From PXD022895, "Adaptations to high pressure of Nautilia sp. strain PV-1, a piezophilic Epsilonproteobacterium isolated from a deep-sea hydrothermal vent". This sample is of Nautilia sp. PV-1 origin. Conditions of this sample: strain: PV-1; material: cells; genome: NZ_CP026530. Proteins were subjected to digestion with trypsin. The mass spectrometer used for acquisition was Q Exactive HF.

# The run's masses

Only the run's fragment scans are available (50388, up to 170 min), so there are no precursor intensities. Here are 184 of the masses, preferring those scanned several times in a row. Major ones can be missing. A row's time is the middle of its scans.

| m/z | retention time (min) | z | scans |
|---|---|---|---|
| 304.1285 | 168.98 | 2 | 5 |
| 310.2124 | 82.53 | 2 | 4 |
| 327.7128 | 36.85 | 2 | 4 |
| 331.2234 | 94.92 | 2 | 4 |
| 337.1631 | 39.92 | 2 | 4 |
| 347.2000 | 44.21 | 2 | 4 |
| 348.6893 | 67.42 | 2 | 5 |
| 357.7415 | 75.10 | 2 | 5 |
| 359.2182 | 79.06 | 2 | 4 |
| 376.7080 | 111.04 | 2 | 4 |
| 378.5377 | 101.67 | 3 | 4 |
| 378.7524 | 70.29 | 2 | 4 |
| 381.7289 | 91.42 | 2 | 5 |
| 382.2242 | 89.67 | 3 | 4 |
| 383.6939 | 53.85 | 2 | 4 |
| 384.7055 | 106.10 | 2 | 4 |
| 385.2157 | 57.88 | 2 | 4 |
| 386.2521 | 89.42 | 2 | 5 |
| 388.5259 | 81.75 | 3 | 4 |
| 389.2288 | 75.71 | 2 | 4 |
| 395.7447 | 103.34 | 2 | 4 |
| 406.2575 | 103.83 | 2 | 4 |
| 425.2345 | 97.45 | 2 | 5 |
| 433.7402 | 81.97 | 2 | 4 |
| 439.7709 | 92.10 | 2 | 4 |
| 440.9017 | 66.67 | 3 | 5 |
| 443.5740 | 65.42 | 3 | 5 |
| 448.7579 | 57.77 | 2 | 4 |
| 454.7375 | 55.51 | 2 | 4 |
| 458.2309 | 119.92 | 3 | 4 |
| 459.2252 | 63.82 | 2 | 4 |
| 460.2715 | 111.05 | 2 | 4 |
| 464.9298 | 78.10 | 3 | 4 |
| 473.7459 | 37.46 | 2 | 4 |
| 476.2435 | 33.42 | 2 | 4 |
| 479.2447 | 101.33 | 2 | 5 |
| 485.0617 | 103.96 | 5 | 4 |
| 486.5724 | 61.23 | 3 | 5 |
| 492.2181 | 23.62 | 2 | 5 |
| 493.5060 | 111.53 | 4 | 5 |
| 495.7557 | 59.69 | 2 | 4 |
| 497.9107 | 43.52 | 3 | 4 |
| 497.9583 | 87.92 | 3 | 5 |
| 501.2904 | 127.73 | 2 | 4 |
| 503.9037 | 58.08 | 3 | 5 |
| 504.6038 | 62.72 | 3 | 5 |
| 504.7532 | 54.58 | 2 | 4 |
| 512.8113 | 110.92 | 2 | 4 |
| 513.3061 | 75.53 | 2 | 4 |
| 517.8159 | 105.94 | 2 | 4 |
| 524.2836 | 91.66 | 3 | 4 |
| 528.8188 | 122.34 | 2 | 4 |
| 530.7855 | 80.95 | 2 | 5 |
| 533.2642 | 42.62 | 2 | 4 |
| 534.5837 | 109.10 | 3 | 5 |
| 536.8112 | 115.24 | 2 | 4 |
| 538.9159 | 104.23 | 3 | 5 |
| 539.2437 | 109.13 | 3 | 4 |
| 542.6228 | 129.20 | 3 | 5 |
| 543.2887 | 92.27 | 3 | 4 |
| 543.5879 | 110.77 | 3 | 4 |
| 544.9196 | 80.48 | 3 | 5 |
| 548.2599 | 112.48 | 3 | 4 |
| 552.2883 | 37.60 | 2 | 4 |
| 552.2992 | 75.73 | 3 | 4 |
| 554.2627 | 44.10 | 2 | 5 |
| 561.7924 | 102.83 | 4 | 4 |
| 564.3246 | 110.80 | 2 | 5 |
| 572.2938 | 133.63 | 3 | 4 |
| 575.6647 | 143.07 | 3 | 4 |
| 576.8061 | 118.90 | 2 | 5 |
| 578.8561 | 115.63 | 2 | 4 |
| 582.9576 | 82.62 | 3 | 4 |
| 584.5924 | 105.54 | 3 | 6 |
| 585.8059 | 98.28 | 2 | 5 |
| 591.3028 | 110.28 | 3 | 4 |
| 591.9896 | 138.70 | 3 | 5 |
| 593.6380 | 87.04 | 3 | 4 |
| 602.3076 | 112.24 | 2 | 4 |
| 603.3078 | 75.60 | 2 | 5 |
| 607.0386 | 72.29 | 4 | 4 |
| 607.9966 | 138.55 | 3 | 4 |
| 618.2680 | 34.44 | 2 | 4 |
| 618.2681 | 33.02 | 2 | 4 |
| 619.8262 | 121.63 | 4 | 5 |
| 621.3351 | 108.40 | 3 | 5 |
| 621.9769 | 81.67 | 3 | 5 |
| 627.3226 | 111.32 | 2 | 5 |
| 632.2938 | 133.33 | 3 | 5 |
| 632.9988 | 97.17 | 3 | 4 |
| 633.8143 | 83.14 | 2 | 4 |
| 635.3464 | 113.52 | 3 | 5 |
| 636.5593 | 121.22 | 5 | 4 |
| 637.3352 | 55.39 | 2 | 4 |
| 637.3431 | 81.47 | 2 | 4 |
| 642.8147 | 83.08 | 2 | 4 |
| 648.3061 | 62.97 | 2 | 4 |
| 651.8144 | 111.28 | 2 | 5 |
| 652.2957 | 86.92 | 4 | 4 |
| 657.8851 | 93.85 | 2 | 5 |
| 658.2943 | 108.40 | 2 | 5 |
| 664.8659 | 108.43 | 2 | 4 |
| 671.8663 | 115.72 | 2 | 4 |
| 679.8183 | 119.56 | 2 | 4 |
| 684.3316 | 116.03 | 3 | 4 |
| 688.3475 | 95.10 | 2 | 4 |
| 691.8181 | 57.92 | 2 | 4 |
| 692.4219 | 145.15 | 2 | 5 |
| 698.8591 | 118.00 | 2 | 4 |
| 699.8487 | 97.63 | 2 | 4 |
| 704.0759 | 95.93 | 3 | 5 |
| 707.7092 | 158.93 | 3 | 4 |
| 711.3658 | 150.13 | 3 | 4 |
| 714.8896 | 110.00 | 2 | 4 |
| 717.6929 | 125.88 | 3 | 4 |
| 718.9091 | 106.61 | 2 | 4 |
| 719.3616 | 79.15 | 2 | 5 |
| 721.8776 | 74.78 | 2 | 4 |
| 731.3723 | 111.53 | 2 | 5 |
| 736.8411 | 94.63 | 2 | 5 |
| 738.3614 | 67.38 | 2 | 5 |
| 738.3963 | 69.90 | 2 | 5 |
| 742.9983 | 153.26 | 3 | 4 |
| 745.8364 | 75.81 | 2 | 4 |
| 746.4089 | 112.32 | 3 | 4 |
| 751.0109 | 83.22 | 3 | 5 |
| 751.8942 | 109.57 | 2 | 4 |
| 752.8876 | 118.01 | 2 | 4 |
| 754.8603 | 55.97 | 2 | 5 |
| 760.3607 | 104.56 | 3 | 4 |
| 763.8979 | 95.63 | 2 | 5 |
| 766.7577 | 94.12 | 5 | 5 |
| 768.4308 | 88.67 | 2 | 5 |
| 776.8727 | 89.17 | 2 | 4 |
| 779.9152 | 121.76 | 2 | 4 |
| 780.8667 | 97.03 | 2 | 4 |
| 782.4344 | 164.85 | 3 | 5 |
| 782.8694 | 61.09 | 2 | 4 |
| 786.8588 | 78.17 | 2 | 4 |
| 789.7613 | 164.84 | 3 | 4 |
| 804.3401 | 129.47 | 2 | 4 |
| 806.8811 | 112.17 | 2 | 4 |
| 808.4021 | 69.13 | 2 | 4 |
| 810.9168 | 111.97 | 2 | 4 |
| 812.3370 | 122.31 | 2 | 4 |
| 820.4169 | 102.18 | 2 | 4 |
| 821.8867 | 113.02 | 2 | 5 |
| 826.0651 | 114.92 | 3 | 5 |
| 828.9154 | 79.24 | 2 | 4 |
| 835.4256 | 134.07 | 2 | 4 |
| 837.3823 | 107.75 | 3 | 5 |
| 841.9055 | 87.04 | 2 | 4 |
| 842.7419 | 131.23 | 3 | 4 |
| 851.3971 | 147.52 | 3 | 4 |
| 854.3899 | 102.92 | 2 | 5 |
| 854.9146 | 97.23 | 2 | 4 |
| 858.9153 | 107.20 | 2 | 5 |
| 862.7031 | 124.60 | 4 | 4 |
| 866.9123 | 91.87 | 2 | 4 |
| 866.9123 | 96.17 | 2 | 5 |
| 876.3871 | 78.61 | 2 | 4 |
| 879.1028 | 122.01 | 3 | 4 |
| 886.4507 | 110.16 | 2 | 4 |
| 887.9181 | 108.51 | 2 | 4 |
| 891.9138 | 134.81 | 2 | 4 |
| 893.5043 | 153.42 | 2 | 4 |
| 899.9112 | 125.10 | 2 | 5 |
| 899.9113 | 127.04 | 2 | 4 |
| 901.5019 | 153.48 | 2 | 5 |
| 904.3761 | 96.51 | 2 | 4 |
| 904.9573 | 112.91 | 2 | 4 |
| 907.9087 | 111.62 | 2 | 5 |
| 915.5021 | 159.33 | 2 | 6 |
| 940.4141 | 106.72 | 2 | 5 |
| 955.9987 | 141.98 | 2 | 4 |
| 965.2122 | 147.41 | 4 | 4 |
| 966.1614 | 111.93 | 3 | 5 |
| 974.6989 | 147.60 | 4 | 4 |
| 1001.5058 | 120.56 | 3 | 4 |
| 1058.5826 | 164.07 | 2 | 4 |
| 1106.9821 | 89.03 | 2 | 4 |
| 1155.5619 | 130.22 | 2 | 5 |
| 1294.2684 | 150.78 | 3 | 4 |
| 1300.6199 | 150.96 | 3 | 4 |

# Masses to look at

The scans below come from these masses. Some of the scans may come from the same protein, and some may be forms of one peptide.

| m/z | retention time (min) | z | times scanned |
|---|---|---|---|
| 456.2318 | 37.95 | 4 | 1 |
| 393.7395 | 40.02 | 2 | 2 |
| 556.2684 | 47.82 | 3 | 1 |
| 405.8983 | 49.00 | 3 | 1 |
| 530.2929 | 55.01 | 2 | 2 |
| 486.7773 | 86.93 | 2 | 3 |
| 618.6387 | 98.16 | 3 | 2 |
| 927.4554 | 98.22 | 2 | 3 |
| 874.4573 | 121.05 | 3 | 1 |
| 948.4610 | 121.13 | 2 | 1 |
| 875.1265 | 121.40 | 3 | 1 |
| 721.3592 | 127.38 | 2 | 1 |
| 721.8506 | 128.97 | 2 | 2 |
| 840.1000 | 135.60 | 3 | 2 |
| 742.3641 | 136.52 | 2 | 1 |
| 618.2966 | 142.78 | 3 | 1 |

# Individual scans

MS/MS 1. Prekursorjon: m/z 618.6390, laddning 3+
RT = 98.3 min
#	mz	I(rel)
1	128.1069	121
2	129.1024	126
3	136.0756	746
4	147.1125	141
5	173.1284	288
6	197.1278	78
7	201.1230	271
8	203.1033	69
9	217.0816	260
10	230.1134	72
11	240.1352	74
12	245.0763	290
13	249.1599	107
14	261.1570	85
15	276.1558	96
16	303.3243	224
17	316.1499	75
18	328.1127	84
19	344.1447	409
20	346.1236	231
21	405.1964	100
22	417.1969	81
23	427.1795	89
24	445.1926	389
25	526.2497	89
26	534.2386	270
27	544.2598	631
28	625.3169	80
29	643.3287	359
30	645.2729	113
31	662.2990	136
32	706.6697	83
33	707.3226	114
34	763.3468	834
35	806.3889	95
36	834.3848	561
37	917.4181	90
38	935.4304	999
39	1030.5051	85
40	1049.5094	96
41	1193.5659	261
What it could be: {"VTDEVVYLTATQEEEK": "99%"}
Protein: DNA-directed RNA polymerase subunit beta (rpoB, B9L7J6, Nautilia profundicola)
Marked peaks:
y1 147.1125
y2 276.1558
y3 405.1964
y3 2+ 203.1033
y4 534.2386
y5 662.2990
y6 763.3468
y7 834.3848
y8 935.4304
b2 201.1230
b3 316.1499
b4 445.1926
b5 544.2598
b6 643.3287
b7 806.3889
y1-H2O 129.1024
y5-NH3 645.2729
y8-H2O 917.4181
y9-H2O 1030.5051
y10-H2O 1193.5659
b4-H2O 427.1795
b5-H2O 526.2497
b6-H2O 625.3169
a2 173.1284
a4 417.1969
int. TD 217.0816
int. TQ 230.1134
int. DE 245.0763
int. TDE-H2O 328.1127
int. DEV 344.1447
int. TDE 346.1236
imm Y 136.0756

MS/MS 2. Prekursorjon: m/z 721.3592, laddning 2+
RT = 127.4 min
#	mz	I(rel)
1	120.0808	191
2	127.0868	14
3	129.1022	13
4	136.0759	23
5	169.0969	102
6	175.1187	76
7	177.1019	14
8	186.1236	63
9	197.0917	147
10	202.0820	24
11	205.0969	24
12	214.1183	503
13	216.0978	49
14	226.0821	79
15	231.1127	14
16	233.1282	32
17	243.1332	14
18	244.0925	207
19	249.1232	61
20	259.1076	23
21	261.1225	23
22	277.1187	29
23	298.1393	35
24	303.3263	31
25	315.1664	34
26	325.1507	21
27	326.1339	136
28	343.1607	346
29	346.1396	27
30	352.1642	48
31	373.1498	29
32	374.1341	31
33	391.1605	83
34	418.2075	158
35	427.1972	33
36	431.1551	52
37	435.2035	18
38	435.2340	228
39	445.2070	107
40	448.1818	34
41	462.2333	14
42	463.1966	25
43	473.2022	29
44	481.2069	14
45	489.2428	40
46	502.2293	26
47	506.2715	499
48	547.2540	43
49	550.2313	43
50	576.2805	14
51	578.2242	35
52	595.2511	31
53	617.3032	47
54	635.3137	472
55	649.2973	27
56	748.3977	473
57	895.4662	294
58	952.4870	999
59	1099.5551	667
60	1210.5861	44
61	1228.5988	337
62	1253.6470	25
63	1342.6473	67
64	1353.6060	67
What it could be: {"VNEFGFIEAPYR": "99%"}
Protein: DNA-directed RNA polymerase subunit beta (rpoB, B9L7J6, Nautilia profundicola)
Marked peaks:
y1 175.1187
y3 435.2340
y4 506.2715
y5 635.3137
y6 748.3977
y7 895.4662
y8 952.4870
y9 1099.5551
y10 1228.5988
y11 1342.6473
b2 214.1183
b3 343.1607
b5 547.2540
y3-NH3 418.2075
y4-NH3 489.2428
y5-H2O 617.3032
y10-H2O 1210.5861
b2-NH3 197.0917
b3-H2O 325.1507
b3-NH3 326.1339
b4-NH3 473.2022
a2 186.1236
a3 315.1664
int. AP 169.0969
int. FG-CO 177.1019
int. FG 205.0969
int. NE-CO 216.0978
int. NE-H2O 226.0821
int. PY-CO 233.1282
int. IE 243.1332
int. NE 244.0925
int. EF-CO 249.1232
int. EF-H2O 259.1076
int. PY 261.1225
int. EF 277.1187
int. EAP 298.1393
int. FGF 352.1642
int. NEF-H2O 373.1498
int. NEF 391.1605
int. NEFG 448.1818
int. EFGF 481.2069
imm F 120.0808
imm Y 136.0759

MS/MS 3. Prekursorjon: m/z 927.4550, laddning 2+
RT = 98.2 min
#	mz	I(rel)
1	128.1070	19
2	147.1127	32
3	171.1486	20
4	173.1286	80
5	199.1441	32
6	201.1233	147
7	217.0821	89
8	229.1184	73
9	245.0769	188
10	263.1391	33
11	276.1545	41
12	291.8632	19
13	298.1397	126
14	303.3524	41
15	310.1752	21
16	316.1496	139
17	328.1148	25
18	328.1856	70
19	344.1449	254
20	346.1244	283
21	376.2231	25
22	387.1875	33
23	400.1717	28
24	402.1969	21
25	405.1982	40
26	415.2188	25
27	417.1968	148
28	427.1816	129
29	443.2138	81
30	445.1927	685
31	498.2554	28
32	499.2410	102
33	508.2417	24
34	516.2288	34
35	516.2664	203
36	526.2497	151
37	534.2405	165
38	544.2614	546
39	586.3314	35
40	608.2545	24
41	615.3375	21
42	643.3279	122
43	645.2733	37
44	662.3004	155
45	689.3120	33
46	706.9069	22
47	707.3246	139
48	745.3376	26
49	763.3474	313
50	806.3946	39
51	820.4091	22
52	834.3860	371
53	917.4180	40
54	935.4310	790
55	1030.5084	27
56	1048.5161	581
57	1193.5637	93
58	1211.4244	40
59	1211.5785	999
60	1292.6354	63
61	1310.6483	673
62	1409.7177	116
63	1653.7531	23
Same neutral mass as scan 1, at another charge and at about the same time. Recurring here: scan 1's y1, y2, y3, y4, y5, y6, y7 and y8.
What it could be: {"VTDEVVYLTATQEEEK": "99%"}
Protein: DNA-directed RNA polymerase subunit beta (rpoB, B9L7J6, Nautilia profundicola)
Marked peaks:
y1 147.1127
y2 276.1545
y3 405.1982
y4 534.2405
y5 662.3004
y6 763.3474
y7 834.3860
y8 935.4310
y9 1048.5161
y10 1211.5785
y11 1310.6483
y12 1409.7177
b2 201.1233
b3 316.1496
b4 445.1927
b5 544.2614
b6 643.3279
b7 806.3946
y3-H2O 387.1875
y4-H2O 516.2288
y5-NH3 645.2733
y6-H2O 745.3376
y8-H2O 917.4180
y9-H2O 1030.5084
y10-H2O 1193.5637
y11-H2O 1292.6354
b3-H2O 298.1397
b4-H2O 427.1816
b5-H2O 526.2497
a2 173.1286
a4 417.1968
a5 516.2664
a6 615.3375
int. VV-CO 171.1486
int. VV 199.1441
int. TD 217.0821
int. EV 229.1184
int. DE 245.0769
int. VY 263.1391
int. EVV-H2O 310.1752
int. TDE-H2O 328.1148
int. EVV 328.1856
int. DEV 344.1449
int. TDE 346.1244
int. VYL 376.2231
int. TATQ 402.1969
int. DEVV 443.2138

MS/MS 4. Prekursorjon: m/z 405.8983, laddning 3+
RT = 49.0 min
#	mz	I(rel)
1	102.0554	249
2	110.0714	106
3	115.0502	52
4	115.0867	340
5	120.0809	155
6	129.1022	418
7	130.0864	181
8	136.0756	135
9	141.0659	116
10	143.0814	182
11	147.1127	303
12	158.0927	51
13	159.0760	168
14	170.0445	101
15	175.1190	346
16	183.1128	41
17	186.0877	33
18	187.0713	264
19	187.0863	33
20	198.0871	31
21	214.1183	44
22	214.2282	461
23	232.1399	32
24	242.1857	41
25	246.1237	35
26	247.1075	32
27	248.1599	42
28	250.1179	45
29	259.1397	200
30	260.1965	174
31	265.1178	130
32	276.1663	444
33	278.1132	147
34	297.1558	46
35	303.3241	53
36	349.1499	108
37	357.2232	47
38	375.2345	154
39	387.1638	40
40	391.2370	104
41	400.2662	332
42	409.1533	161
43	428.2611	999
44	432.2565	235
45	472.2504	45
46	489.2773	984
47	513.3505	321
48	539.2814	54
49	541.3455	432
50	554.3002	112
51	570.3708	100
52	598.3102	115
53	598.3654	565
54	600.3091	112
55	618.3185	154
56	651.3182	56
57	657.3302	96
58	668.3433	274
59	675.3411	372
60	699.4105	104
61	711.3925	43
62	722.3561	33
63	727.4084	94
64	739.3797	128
What it could be: {"RLSALGEGGVTR": "99%"}
Protein: DNA-directed RNA polymerase subunit beta (rpoB, B9L7J6, Nautilia profundicola)
Marked peaks:
y1 175.1190
y2 276.1663
y3 375.2345
y4 432.2565
y5 489.2773
y6 618.3185
y7 675.3411
b3 357.2232
b4 428.2611
b5 541.3455
b6 598.3654
b7 727.4084
y1-NH3 158.0927
y2-NH3 259.1397
y5-NH3 472.2504
y6-H2O 600.3091
y7-H2O 657.3302
a4 400.2662
a5 513.3505
a6 570.3708
a7 699.4105
int. GG 115.0502
int. SA-H2O 141.0659
int. SA 159.0760
int. GE 187.0713
int. GGV 214.1183
imm E 102.0554

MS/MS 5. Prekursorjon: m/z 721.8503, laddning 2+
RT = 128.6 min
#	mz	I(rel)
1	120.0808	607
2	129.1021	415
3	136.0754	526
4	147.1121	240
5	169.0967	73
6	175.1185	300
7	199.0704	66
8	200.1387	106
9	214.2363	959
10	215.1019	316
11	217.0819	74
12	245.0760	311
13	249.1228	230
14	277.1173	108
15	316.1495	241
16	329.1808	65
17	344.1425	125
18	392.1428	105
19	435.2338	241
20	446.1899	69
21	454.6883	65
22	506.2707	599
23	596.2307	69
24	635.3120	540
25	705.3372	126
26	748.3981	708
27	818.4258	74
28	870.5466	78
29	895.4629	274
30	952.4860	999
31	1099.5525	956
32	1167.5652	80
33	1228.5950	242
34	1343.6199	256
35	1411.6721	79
Against scan 2, this peptide measures about 0.98 Da heavier. Recurring here: scan 2's y3, y4, y5, y6, y7, y8, y9 and y10. Shifted by that mass: that scan's b2 to 215.1019, b3 to 344.1425, y11 to 1343.6199.
What it could be: {"VN(deam)EFGFIEAPYR": "99%"}
Protein: DNA-directed RNA polymerase subunit beta (rpoB, B9L7J6, Nautilia profundicola)
Marked peaks:
y1 175.1185
y3 435.2338
y4 506.2707
y5 635.3120
y6 748.3981
y7 895.4629
y8 952.4860
y9 1099.5525
y10 1228.5950
y11 1343.6199
b2 215.1019
b3 344.1425
a3 316.1495
int. AP 169.0967
int. N(deam)E-CO 217.0819
int. N(deam)E 245.0760
int. EF-CO 249.1228
int. EF 277.1173
int. N(deam)EF 392.1428
imm F 120.0808
imm Y 136.0754

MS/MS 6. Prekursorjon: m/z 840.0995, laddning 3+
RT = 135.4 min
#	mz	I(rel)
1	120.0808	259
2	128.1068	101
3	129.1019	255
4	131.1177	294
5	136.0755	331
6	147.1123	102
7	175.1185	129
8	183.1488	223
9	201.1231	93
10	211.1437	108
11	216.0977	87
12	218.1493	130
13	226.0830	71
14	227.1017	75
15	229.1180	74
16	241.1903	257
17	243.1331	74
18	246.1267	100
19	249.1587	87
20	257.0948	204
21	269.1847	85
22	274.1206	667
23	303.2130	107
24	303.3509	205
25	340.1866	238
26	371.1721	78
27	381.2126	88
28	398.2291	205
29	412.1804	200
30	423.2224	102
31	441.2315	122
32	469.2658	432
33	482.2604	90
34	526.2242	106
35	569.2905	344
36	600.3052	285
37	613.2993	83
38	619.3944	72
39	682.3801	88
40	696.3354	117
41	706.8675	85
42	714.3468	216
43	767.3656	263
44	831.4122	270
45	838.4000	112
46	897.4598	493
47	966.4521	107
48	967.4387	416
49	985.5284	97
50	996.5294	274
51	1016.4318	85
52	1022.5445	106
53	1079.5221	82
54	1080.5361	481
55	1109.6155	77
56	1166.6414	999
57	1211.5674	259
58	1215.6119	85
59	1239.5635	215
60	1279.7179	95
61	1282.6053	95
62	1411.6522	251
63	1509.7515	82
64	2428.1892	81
What it could be: {"IC(cam)PIETPEGQNIGLVNTLSTYAK": "99%"}
Protein: DNA-directed RNA polymerase subunit beta (rpoB, B9L7J6, Nautilia profundicola)
Marked peaks:
y1 147.1123
y2 218.1493
y3 381.2126
y4 482.2604
y5 569.2905
y6 682.3801
y8 897.4598
y9 996.5294
y10 1109.6155
y11 1166.6414
y12 1279.7179
b2 274.1206
b3 371.1721
b5 613.2993
b6 714.3468
b11 1239.5635
y1-H2O 129.1019
y2-NH3 201.1231
b6-H2O 696.3354
a2 246.1267
a11 1211.5674
int. PIE 340.1866
int. PEGQ 412.1804
int. PIET 441.2315
int. PEGQN 526.2242
imm Y 136.0755

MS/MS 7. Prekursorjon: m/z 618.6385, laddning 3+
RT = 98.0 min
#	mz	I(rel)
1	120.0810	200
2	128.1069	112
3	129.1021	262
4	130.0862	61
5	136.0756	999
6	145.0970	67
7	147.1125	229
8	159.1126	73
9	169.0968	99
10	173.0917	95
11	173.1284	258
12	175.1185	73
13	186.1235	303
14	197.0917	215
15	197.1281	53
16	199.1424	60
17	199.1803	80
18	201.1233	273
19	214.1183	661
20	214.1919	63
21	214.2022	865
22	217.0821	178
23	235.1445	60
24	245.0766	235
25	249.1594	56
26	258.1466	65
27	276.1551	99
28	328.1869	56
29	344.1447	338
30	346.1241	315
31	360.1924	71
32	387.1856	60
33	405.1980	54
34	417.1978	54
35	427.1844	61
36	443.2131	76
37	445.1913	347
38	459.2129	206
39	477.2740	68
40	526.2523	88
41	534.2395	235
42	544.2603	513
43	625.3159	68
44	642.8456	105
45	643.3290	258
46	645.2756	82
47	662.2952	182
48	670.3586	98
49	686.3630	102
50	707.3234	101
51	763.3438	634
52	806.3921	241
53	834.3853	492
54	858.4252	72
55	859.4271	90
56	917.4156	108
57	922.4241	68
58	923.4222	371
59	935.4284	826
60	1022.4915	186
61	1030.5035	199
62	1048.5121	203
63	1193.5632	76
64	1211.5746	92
Same precursor as scan 1 and at about the same time. Shared peaks include scan 1's y1, y2, y3, y4, y5, y6, y7 and y8.
What it could be: {"VTDEVVYLTATQEEEK": "99%"}
Protein: DNA-directed RNA polymerase subunit beta (rpoB, B9L7J6, Nautilia profundicola)
Marked peaks:
y1 147.1125
y2 276.1551
y3 405.1980
y4 534.2395
y5 662.2952
y6 763.3438
y7 834.3853
y8 935.4284
y9 1048.5121
y10 1211.5746
b2 201.1233
b4 445.1913
b5 544.2603
b6 643.3290
b7 806.3921
y1-H2O 129.1021
y1-NH3 130.0862
y2-H2O 258.1466
y3-H2O 387.1856
y5-NH3 645.2756
y8-H2O 917.4156
y8-H2O 2+ 459.2129
y9-H2O 1030.5035
y10-H2O 1193.5632
b4-H2O 427.1844
b5-H2O 526.2523
b6-H2O 625.3159
a2 173.1284
a4 417.1978
int. TA-CO 145.0970
int. TA 173.0917
int. VV 199.1424
int. TD 217.0821
int. DE 245.0766
int. EVV 328.1869
int. DEV 344.1447
int. TDE 346.1241
int. DEVV 443.2131
imm Y 136.0756

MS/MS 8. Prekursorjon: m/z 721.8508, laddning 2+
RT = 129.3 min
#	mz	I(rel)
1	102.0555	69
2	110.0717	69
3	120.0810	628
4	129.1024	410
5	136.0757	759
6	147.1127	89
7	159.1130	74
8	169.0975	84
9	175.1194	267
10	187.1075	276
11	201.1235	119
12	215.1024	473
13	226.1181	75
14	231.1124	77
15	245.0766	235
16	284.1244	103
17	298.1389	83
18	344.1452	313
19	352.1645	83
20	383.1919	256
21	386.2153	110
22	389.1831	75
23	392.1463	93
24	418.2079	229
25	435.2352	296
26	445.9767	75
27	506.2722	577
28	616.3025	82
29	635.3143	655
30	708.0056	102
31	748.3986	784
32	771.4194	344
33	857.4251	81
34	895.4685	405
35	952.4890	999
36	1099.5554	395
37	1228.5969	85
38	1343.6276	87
Same precursor as scan 5. Recurring here: that scan's y4, y5, y6, y7, y8, y9, y10 and y11.
What it could be: {"VN(deam)EFGFIEAPYR": "99%"}
Protein: DNA-directed RNA polymerase subunit beta (rpoB, B9L7J6, Nautilia profundicola)
Marked peaks:
y1 175.1194
y3 435.2352
y4 506.2722
y5 635.3143
y6 748.3986
y7 895.4685
y8 952.4890
y9 1099.5554
y10 1228.5969
y11 1343.6276
b2 215.1024
b3 344.1452
y3-NH3 418.2079
a2 187.1075
int. AP 169.0975
int. N(deam)E 245.0766
int. EAP 298.1389
int. FGF 352.1645
int. N(deam)EF 392.1463
imm E 102.0555
imm F 120.0810
imm Y 136.0757

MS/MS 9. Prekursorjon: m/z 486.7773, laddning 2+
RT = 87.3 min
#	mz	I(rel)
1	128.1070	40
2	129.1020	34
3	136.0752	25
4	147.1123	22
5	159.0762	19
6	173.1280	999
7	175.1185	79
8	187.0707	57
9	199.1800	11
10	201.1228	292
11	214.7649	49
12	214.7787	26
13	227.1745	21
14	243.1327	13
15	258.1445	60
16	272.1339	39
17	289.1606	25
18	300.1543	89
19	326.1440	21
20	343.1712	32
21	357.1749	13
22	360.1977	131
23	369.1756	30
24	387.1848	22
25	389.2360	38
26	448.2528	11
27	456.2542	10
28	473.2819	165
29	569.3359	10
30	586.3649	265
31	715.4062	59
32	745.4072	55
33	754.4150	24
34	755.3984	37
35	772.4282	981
What it could be: {"SIGELLANR": "99%"}
Protein: DNA-directed RNA polymerase subunit beta (rpoB, B9L7J6, Nautilia profundicola)
Marked peaks:
y1 175.1185
y2 289.1606
y3 360.1977
y4 473.2819
y5 586.3649
y6 715.4062
y7 772.4282
b2 201.1228
b3 258.1445
b4 387.1848
y2-NH3 272.1339
y3-NH3 343.1712
y4-NH3 456.2542
y5-NH3 569.3359
y7-H2O 754.4150
y7-NH3 755.3984
b4-H2O 369.1756
a2 173.1280
int. GE-CO 159.0762
int. GE 187.0707
int. LL-CO 199.1800
int. LL 227.1745
int. EL 243.1327
int. IGE 300.1543

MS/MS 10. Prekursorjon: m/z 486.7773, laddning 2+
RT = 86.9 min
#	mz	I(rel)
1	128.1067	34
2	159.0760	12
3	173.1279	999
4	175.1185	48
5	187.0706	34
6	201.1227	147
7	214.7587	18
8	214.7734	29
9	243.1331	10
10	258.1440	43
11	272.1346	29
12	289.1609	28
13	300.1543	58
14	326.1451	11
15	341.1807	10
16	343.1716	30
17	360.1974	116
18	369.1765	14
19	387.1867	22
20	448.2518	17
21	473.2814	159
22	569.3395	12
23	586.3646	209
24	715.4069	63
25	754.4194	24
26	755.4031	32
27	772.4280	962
The same precursor as scan 9 and at about the same time. The peaks in common include that scan's b4, y1, y2, y3, y4, y5, y6 and y7.
What it could be: {"SIGELLANR": "99%"}
Protein: DNA-directed RNA polymerase subunit beta (rpoB, B9L7J6, Nautilia profundicola)
Marked peaks:
y1 175.1185
y2 289.1609
y3 360.1974
y4 473.2814
y5 586.3646
y6 715.4069
y7 772.4280
b2 201.1227
b3 258.1440
b4 387.1867
y2-NH3 272.1346
y3-NH3 343.1716
y5-NH3 569.3395
y7-H2O 754.4194
y7-NH3 755.4031
b4-H2O 369.1765
a2 173.1279
int. GE-CO 159.0760
int. GE 187.0706
int. EL 243.1331
int. IGE 300.1543

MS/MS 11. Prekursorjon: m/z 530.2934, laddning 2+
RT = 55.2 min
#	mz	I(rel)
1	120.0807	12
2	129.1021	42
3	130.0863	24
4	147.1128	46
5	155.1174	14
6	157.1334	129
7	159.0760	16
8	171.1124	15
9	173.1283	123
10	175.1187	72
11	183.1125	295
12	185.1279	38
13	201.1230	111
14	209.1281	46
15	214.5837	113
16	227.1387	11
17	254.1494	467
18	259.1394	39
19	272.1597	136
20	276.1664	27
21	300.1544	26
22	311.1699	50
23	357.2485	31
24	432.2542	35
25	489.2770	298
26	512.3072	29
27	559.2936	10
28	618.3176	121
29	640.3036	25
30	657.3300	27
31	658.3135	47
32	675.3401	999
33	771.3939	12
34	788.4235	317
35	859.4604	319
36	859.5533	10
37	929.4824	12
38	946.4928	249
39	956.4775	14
Relative to scan 4, this peptide measures about 156.10 Da lighter. The peaks in common include that scan's y1, y2, y4, y5, y6 and y7. Shifted by that mass: that scan's b3 to 201.1230 (b2 here), b4 to 272.1597 (b3 here).
What it could be: {"LSALGEGGVTR": "99%"}
Protein: DNA-directed RNA polymerase subunit beta (rpoB, B9L7J6, Nautilia profundicola)
Marked peaks:
y1 175.1187
y2 276.1664
y4 432.2542
y5 489.2770
y6 618.3176
y7 675.3401
y8 788.4235
y9 859.4604
y10 946.4928
b2 201.1230
b3 272.1597
y2-NH3 259.1394
y7-H2O 657.3300
y7-NH3 658.3135
y8-NH3 771.3939
b2-H2O 183.1125
b3-H2O 254.1494
a2 173.1283
int. AL-CO 157.1334
int. SA 159.0760
int. LG 171.1124
int. AL 185.1279
int. LGE 300.1544

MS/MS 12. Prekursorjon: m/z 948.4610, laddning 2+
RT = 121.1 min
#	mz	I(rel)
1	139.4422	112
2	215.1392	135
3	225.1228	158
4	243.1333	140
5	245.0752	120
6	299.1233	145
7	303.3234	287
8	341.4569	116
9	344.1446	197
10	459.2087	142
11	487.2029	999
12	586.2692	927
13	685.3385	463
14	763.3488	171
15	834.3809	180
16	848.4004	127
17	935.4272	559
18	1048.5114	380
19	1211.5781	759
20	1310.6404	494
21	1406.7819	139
Against scan 3, the neutral mass is about 42.01 Da heavier. The peaks in common include that scan's y6, y7, y8, y9, y10 and y11. Shifted by that mass: scan 3's b2 to 243.1333, b4 to 487.2029, b5 to 586.2692, b6 to 685.3385, b7 to 848.4004.
What it could be: {"(ac)-VTDEVVYLTATQEEEK": "90%"}
Protein: DNA-directed RNA polymerase subunit beta (rpoB, B9L7J6, Nautilia profundicola)
Marked peaks:
y6 763.3488
y7 834.3809
y8 935.4272
y9 1048.5114
y10 1211.5781
y11 1310.6404
b2 243.1333
b4 487.2029
b5 586.2692
b6 685.3385
b7 848.4004
y8-H2O 2+ 459.2087
b2-H2O 225.1228
a2 215.1392
int. DE 245.0752
int. DEV 344.1446

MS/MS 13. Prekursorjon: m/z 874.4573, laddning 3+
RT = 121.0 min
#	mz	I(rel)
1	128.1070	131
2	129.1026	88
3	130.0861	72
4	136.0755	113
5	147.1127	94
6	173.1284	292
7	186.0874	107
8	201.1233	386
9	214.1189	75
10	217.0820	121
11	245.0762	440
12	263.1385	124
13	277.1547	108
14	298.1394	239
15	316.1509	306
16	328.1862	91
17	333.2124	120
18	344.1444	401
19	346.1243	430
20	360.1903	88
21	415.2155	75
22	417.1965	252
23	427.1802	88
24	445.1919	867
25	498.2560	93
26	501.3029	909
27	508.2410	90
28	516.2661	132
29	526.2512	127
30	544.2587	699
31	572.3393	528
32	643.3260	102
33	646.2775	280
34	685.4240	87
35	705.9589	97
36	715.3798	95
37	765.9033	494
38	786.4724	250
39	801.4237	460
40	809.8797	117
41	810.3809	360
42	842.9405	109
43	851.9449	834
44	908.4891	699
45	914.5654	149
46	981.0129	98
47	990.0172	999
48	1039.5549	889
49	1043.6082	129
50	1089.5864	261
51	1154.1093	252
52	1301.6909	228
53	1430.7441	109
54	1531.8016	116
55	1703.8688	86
Relative to scan 3, this peptide measures about 767.45 Da heavier. The peaks in common include scan 3's b2, b3, b4, b5, b6 and y1. Shifted by that mass: that scan's y2 to 1043.6082 (y10 here), y4 to 1301.6909 (y12 here).
What it could be: {"VTDEVVYLTATQEEEKTIAPASVK": "99%"}
Protein: DNA-directed RNA polymerase subunit beta (rpoB, B9L7J6, Nautilia profundicola)
Marked peaks:
y1 147.1127
y3 333.2124
y5 501.3029
y6 572.3393
y7 685.4240
y8 786.4724
y9 914.5654
y10 1043.6082
y12 1301.6909
y13 2+ 715.3798
y14 2+ 765.9033
y15 2+ 801.4237
y16 2+ 851.9449
y17 2+ 908.4891
y18 2+ 990.0172
y19 2+ 1039.5549
b2 201.1233
b3 316.1509
b4 445.1919
b5 544.2587
b6 643.3260
y1-H2O 129.1026
y1-NH3 130.0861
y16-H2O 2+ 842.9405
y18-H2O 2+ 981.0129
b3-H2O 298.1394
b4-H2O 427.1802
b5-H2O 526.2512
a2 173.1284
a4 417.1965
a5 516.2661
int. TD 217.0820
int. DE 245.0762
int. VY 263.1385
int. YL 277.1547
int. EVV 328.1862
int. DEV 344.1444
int. TDE 346.1243
imm Y 136.0755

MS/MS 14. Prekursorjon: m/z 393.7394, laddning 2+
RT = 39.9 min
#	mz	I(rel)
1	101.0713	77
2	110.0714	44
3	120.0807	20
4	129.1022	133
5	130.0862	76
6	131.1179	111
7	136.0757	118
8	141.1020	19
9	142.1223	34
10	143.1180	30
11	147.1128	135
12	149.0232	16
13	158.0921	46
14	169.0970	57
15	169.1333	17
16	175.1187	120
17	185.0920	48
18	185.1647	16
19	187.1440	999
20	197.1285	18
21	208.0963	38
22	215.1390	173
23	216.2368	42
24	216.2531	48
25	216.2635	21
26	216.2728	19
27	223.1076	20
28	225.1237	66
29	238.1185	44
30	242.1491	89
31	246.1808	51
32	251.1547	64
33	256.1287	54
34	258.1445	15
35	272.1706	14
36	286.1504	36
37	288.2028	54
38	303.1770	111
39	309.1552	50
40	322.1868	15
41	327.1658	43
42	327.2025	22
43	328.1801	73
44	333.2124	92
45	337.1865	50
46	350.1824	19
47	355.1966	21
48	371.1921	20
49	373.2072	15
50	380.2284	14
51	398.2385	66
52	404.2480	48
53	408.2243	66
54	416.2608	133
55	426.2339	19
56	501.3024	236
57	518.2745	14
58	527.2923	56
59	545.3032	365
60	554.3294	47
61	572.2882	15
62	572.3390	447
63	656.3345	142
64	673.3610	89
Against scan 13, the neutral mass is about 1834.89 Da lighter. Recurring here: that scan's y1, y3, y5 and y6.
What it could be: {"TIAPASVK": "99%"}
Protein: DNA-directed RNA polymerase subunit beta (rpoB, B9L7J6, Nautilia profundicola)
Marked peaks:
y1 147.1128
y2 246.1808
y3 333.2124
y4 404.2480
y5 501.3024
y5 2+ 251.1547
y6 572.3390
b2 215.1390
y1-H2O 129.1022
y1-NH3 130.0862
y5-H2O 2+ 242.1491
y6-H2O 554.3294
b2-H2O 197.1285
a2 187.1440
int. AP-CO 141.1020
int. AP 169.0970
int. PAS-H2O 238.1185
int. PAS 256.1287
int. ASV 258.1445
int. APAS 327.1658
int. PASV 355.1966

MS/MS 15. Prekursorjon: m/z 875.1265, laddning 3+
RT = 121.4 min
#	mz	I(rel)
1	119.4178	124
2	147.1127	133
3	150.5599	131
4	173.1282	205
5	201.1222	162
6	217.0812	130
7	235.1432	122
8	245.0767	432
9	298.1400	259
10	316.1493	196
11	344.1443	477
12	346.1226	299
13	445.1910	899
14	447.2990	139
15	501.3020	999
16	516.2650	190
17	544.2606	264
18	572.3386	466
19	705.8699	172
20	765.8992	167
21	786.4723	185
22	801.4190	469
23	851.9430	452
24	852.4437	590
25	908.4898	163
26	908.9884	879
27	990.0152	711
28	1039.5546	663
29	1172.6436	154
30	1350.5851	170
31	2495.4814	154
What it could be: {"VTDEVVYLTATQEEEKTIAPASVK via the M+2 peak": "99%"}
Protein: DNA-directed RNA polymerase subunit beta (rpoB, B9L7J6, Nautilia profundicola)
Marked peaks:
y1 147.1127
y5 501.3020
y6 572.3386
y8 786.4723
y11 1172.6436
y14 2+ 765.8992
y15 2+ 801.4190
y16 2+ 851.9430
y17 2+ 908.4898
y18 2+ 990.0152
y19 2+ 1039.5546
b2 201.1222
b3 316.1493
b4 445.1910
b5 544.2606
b3-H2O 298.1400
a2 173.1282
a5 516.2650
int. TD 217.0812
int. DE 245.0767
int. DEV 344.1443
int. TDE 346.1226
y16 2+ isotope 852.4437
y17 2+ isotope 908.9884

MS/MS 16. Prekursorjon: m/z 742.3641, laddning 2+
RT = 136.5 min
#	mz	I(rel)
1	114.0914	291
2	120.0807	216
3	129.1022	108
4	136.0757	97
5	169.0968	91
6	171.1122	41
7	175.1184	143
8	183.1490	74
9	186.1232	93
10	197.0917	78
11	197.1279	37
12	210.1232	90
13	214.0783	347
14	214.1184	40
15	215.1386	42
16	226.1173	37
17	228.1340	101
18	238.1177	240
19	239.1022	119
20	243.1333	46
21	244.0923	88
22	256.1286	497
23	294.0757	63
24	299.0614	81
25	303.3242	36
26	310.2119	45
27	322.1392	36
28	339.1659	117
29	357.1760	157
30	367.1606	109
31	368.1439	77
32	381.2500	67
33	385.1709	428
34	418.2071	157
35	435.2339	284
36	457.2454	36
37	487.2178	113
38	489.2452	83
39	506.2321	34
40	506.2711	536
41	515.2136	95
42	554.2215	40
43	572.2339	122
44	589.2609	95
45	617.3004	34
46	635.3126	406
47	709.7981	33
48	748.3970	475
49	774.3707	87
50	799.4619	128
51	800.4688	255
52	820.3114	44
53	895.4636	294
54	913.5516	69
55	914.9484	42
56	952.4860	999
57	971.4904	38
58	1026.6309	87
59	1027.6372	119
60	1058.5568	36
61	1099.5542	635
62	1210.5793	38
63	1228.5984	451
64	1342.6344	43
Relative to scan 2, the neutral mass is about 42.01 Da heavier. Recurring here: scan 2's y4, y5, y6, y7, y8, y9, y10 and y11. Shifted by that mass: that scan's b2 to 256.1286, b3 to 385.1709, b5 to 589.2609.
What it could be: {"(ac)-VNEFGFIEAPYR": "50%", "anything else": "50%"}
Protein: DNA-directed RNA polymerase subunit beta (rpoB, B9L7J6, Nautilia profundicola), if the peptide is right
Marked peaks:
y1 175.1184
y3 435.2339
y4 506.2711
y5 635.3126
y6 748.3970
y7 895.4636
y8 952.4860
y9 1099.5542
y10 1228.5984
y11 1342.6344
b2 256.1286
b3 385.1709
b5 589.2609
y3-NH3 418.2071
y4-NH3 489.2452
y5-H2O 617.3004
y10-H2O 1210.5793
b2-H2O 238.1177
b2-NH3 239.1022
b3-H2O 367.1606
b3-NH3 368.1439
b4-NH3 515.2136
b5-NH3 572.2339
a1 114.0914
a2 228.1340
a3 357.1760
int. AP 169.0968
int. IE-CO 215.1386
int. IE 243.1333
int. NE 244.0923
imm F 120.0807
imm Y 136.0757

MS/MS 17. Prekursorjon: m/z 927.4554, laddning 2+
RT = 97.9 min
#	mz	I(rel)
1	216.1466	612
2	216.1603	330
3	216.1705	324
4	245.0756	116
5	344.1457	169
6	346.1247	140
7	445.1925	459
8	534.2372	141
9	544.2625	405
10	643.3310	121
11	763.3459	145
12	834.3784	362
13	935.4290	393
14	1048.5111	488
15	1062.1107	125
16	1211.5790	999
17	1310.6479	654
The same precursor as scan 3 and at about the same time. The peaks in common include that scan's b6, y4, y6, y7, y8, y9, y10 and y11.
What it could be: {"VTDEVVYLTATQEEEK": "99%"}
Protein: DNA-directed RNA polymerase subunit beta (rpoB, B9L7J6, Nautilia profundicola)
Marked peaks:
y4 534.2372
y6 763.3459
y7 834.3784
y8 935.4290
y9 1048.5111
y10 1211.5790
y11 1310.6479
b4 445.1925
b5 544.2625
b6 643.3310
int. DE 245.0756
int. DEV 344.1457
int. TDE 346.1247

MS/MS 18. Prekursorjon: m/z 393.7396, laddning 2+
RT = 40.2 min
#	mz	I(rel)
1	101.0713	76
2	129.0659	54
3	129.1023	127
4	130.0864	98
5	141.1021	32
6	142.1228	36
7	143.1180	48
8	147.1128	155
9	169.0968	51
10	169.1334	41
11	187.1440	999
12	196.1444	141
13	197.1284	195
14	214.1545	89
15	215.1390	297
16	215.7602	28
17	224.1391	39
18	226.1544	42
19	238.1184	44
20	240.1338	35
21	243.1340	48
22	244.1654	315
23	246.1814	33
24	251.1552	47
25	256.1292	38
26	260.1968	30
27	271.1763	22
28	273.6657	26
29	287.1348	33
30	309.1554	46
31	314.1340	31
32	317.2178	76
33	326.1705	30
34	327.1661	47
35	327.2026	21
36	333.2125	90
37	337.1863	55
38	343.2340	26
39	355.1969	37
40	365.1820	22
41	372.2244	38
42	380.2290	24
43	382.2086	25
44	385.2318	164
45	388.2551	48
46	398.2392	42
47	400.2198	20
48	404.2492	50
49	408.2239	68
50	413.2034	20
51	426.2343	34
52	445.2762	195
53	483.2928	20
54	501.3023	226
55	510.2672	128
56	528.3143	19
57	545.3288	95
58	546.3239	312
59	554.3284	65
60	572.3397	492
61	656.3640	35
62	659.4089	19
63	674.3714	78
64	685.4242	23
The same precursor as scan 14 and at about the same time. Shared peaks include scan 14's b2, y1, y2, y3, y4, y5, y5 2+ and y6.
What it could be: {"TIAPASVK": "99%"}
Protein: DNA-directed RNA polymerase subunit beta (rpoB, B9L7J6, Nautilia profundicola)
Marked peaks:
y1 147.1128
y2 246.1814
y3 333.2125
y4 404.2492
y5 501.3023
y5 2+ 251.1552
y6 572.3397
y7 685.4242
b2 215.1390
y1-H2O 129.1023
y1-NH3 130.0864
y5-H2O 483.2928
y6-H2O 554.3284
b2-H2O 197.1284
a2 187.1440
int. AP-CO 141.1021
int. AP 169.0968
int. PAS-H2O 238.1184
int. APA 240.1338
int. PAS 256.1292
int. APAS 327.1661
int. PASV 355.1969
Apparently also in the isolation window: QITGAGLK/2 at m/z 394.24, with y2 260.1968, y3 317.2178, y4 388.2551, b4 400.2198, y5 445.2762, y6 546.3239, y7 659.4089

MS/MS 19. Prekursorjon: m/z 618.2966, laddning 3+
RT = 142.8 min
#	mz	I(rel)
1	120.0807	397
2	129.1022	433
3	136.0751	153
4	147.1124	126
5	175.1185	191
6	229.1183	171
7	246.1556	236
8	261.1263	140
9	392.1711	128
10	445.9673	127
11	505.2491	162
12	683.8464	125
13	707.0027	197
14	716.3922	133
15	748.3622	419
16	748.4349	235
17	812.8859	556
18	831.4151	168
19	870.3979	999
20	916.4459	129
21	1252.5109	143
What it could be: {"IDEETGEILDDLIEAR plus a sodium ion in place of a proton (+21.982 Da), site not determined": "90%"}
Protein: DNA-directed RNA polymerase subunit beta (rpoB, B9L7J6, Nautilia profundicola)
Marked peaks:
y1 175.1185
y2 246.1556
y6 716.3922
y7 831.4151
y12 2+ 683.8464
y13 2+ 748.3622
y14 2+ 812.8859
y15 2+ 870.3979
b2 229.1183
b11 1252.5109

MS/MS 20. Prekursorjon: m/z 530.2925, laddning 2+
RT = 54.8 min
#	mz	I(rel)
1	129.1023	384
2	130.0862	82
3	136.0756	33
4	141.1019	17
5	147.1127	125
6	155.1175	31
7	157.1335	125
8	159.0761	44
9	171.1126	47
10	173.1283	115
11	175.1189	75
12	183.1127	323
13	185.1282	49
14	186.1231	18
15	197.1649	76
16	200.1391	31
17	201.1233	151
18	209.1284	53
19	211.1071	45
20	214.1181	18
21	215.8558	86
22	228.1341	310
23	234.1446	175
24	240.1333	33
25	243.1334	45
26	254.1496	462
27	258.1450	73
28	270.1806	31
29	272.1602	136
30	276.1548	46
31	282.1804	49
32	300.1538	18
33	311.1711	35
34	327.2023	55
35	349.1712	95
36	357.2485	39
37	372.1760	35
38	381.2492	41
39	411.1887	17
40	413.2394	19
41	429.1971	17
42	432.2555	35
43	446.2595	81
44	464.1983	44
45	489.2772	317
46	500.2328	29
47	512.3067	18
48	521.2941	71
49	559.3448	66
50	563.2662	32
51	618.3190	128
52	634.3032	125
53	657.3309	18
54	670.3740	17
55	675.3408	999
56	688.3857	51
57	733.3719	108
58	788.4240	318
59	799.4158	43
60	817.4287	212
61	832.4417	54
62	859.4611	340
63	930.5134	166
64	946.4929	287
Same precursor as scan 11 and at about the same time. The peaks in common include that scan's y1, y4, y5, y6, y7, y8, y9 and y10.
What it could be: {"LSALGEGGVTR": "99%"}
Protein: DNA-directed RNA polymerase subunit beta (rpoB, B9L7J6, Nautilia profundicola)
Marked peaks:
y1 175.1189
y4 432.2555
y5 489.2772
y6 618.3190
y7 675.3408
y8 788.4240
y9 859.4611
y10 946.4929
b2 201.1233
b3 272.1602
y7-H2O 657.3309
b2-H2O 183.1127
b3-H2O 254.1496
a2 173.1283
int. AL-CO 157.1335
int. SA 159.0761
int. LG 171.1126
int. AL 185.1282
int. GGV 214.1181
int. GVT-H2O 240.1333
int. GVT 258.1450
int. LGE 300.1538

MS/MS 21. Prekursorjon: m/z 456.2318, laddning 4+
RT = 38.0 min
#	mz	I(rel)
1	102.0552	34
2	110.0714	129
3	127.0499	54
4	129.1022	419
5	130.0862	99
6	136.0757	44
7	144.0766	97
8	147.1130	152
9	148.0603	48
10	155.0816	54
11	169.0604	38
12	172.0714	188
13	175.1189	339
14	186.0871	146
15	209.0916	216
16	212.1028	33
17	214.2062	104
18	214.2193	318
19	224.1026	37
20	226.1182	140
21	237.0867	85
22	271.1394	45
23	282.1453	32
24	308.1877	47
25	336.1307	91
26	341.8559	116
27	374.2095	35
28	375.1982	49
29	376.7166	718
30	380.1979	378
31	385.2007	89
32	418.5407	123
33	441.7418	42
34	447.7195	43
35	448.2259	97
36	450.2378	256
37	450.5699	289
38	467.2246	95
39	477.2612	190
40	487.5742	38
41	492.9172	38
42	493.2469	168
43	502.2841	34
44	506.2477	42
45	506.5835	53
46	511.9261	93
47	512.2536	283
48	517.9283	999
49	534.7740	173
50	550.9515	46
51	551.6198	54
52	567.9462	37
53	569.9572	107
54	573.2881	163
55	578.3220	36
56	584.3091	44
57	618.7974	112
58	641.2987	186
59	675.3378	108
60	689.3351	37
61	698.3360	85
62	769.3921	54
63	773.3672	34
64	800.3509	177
What it could be: {"NGVGQIDDRDHLGNRR": "95%"}
Protein: DNA-directed RNA polymerase subunit beta (rpoB, B9L7J6, Nautilia profundicola)
Marked peaks:
y1 175.1189
y4 502.2841
y5 2+ 308.1877
y6 2+ 376.7166
y8 3+ 341.8559
y9 3+ 380.1979
y10 3+ 418.5407
y13 3+ 517.9283
y14 3+ 550.9515
y15 3+ 569.9572
b2 172.0714
b3 271.1394
y10-NH3 2+ 618.7974
y11-NH3 2+ 675.3378
a2 144.0766
int. GQ 186.0871
imm H 110.0714

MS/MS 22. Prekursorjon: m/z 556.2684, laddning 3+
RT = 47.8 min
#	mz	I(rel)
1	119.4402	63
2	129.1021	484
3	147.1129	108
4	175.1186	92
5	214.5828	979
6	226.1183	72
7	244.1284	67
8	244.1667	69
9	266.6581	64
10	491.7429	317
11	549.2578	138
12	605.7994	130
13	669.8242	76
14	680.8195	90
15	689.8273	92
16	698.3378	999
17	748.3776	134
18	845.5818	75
What it could be: {"N(deam)GVGQIDDRDHLGNR": "90%"}
Protein: DNA-directed RNA polymerase subunit beta (rpoB, B9L7J6, Nautilia profundicola)
Marked peaks:
y1 175.1186
y8 2+ 491.7429
y9 2+ 549.2578
y10 2+ 605.7994
y11 2+ 669.8242
y12 2+ 698.3378
b13-H2O 2+ 680.8195
a3 244.1284

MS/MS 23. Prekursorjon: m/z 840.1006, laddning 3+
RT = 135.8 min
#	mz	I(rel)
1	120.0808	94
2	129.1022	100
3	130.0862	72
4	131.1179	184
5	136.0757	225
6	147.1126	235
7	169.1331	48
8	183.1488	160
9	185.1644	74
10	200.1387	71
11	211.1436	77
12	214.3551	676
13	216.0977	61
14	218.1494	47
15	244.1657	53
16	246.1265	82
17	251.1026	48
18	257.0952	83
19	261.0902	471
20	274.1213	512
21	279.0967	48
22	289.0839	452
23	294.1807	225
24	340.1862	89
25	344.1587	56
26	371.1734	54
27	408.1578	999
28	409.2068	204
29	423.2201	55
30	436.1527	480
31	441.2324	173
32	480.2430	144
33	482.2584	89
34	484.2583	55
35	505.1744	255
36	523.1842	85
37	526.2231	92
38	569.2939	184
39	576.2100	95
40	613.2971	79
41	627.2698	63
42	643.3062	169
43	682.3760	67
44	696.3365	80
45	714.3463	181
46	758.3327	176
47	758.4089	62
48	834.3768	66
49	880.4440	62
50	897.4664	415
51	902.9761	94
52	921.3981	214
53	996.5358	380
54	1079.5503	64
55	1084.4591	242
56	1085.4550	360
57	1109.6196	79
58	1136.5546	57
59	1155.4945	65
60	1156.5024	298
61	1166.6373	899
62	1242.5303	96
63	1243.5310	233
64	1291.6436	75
The same precursor as scan 6 and at about the same time. Recurring here: that scan's y2, y4, y5, y6, y8, y9, y10 and y11.
What it could be: {"IC(cam)PIETPEGQNIGLVNTLSTYAK": "99%"}
Protein: DNA-directed RNA polymerase subunit beta (rpoB, B9L7J6, Nautilia profundicola)
Marked peaks:
y1 147.1126
y2 218.1494
y4 482.2584
y5 569.2939
y6 682.3760
y8 897.4664
y9 996.5358
y10 1109.6196
y11 1166.6373
y17 2+ 902.9761
b2 274.1213
b3 371.1734
b4 484.2583
b5 613.2971
b6 714.3463
y1-H2O 129.1022
y1-NH3 130.0862
y2-H2O 200.1387
y8-NH3 880.4440
b6-H2O 696.3365
a2 246.1265
int. PIE 340.1862
int. PIET 441.2324
int. PEGQN 526.2231
imm Y 136.0757

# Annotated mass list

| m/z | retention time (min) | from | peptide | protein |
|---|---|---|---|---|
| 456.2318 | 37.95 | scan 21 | NGVGQIDDRDHLGNRR | rpoB |
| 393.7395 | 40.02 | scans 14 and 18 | TIAPASVK | rpoB |
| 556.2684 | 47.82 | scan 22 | N(deam)GVGQIDDRDHLGNR | rpoB |
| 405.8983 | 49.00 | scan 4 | RLSALGEGGVTR | rpoB |
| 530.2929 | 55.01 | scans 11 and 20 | LSALGEGGVTR | rpoB |
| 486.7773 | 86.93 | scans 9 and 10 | SIGELLANR | rpoB |
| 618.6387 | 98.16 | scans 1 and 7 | VTDEVVYLTATQEEEK | rpoB |
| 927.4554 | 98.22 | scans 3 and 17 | VTDEVVYLTATQEEEK | rpoB |
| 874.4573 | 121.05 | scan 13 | VTDEVVYLTATQEEEKTIAPASVK | rpoB |
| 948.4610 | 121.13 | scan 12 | (ac)-VTDEVVYLTATQEEEK | rpoB |
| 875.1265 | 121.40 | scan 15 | VTDEVVYLTATQEEEKTIAPASVK via the M+2 peak | rpoB |
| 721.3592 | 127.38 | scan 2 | VNEFGFIEAPYR | rpoB |
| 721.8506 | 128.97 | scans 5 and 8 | VN(deam)EFGFIEAPYR | rpoB |
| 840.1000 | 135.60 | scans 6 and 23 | IC(cam)PIETPEGQNIGLVNTLSTYAK | rpoB |
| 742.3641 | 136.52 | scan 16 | (ac)-VNEFGFIEAPYR (uncertain) | rpoB, if the peptide is right |
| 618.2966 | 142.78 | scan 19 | IDEETGEILDDLIEAR, carrying a sodium ion in place of a proton (+21.982 Da) at an undetermined site | rpoB |

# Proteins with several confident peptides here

- Scans 1, 2, 3, 4, 5, 6, 7, 8, 9, 10, 11, 12, 13, 14, 15, 17, 18, 19, 20, 21, 22 and 23: 11 peptides of DNA-directed RNA polymerase subunit beta (rpoB, B9L7J6, Nautilia profundicola). These scans cover residues 448-463, 466-474, 541-552, 570-604 and 611-650 of its 1379 residues. Scan 16 may belong here too.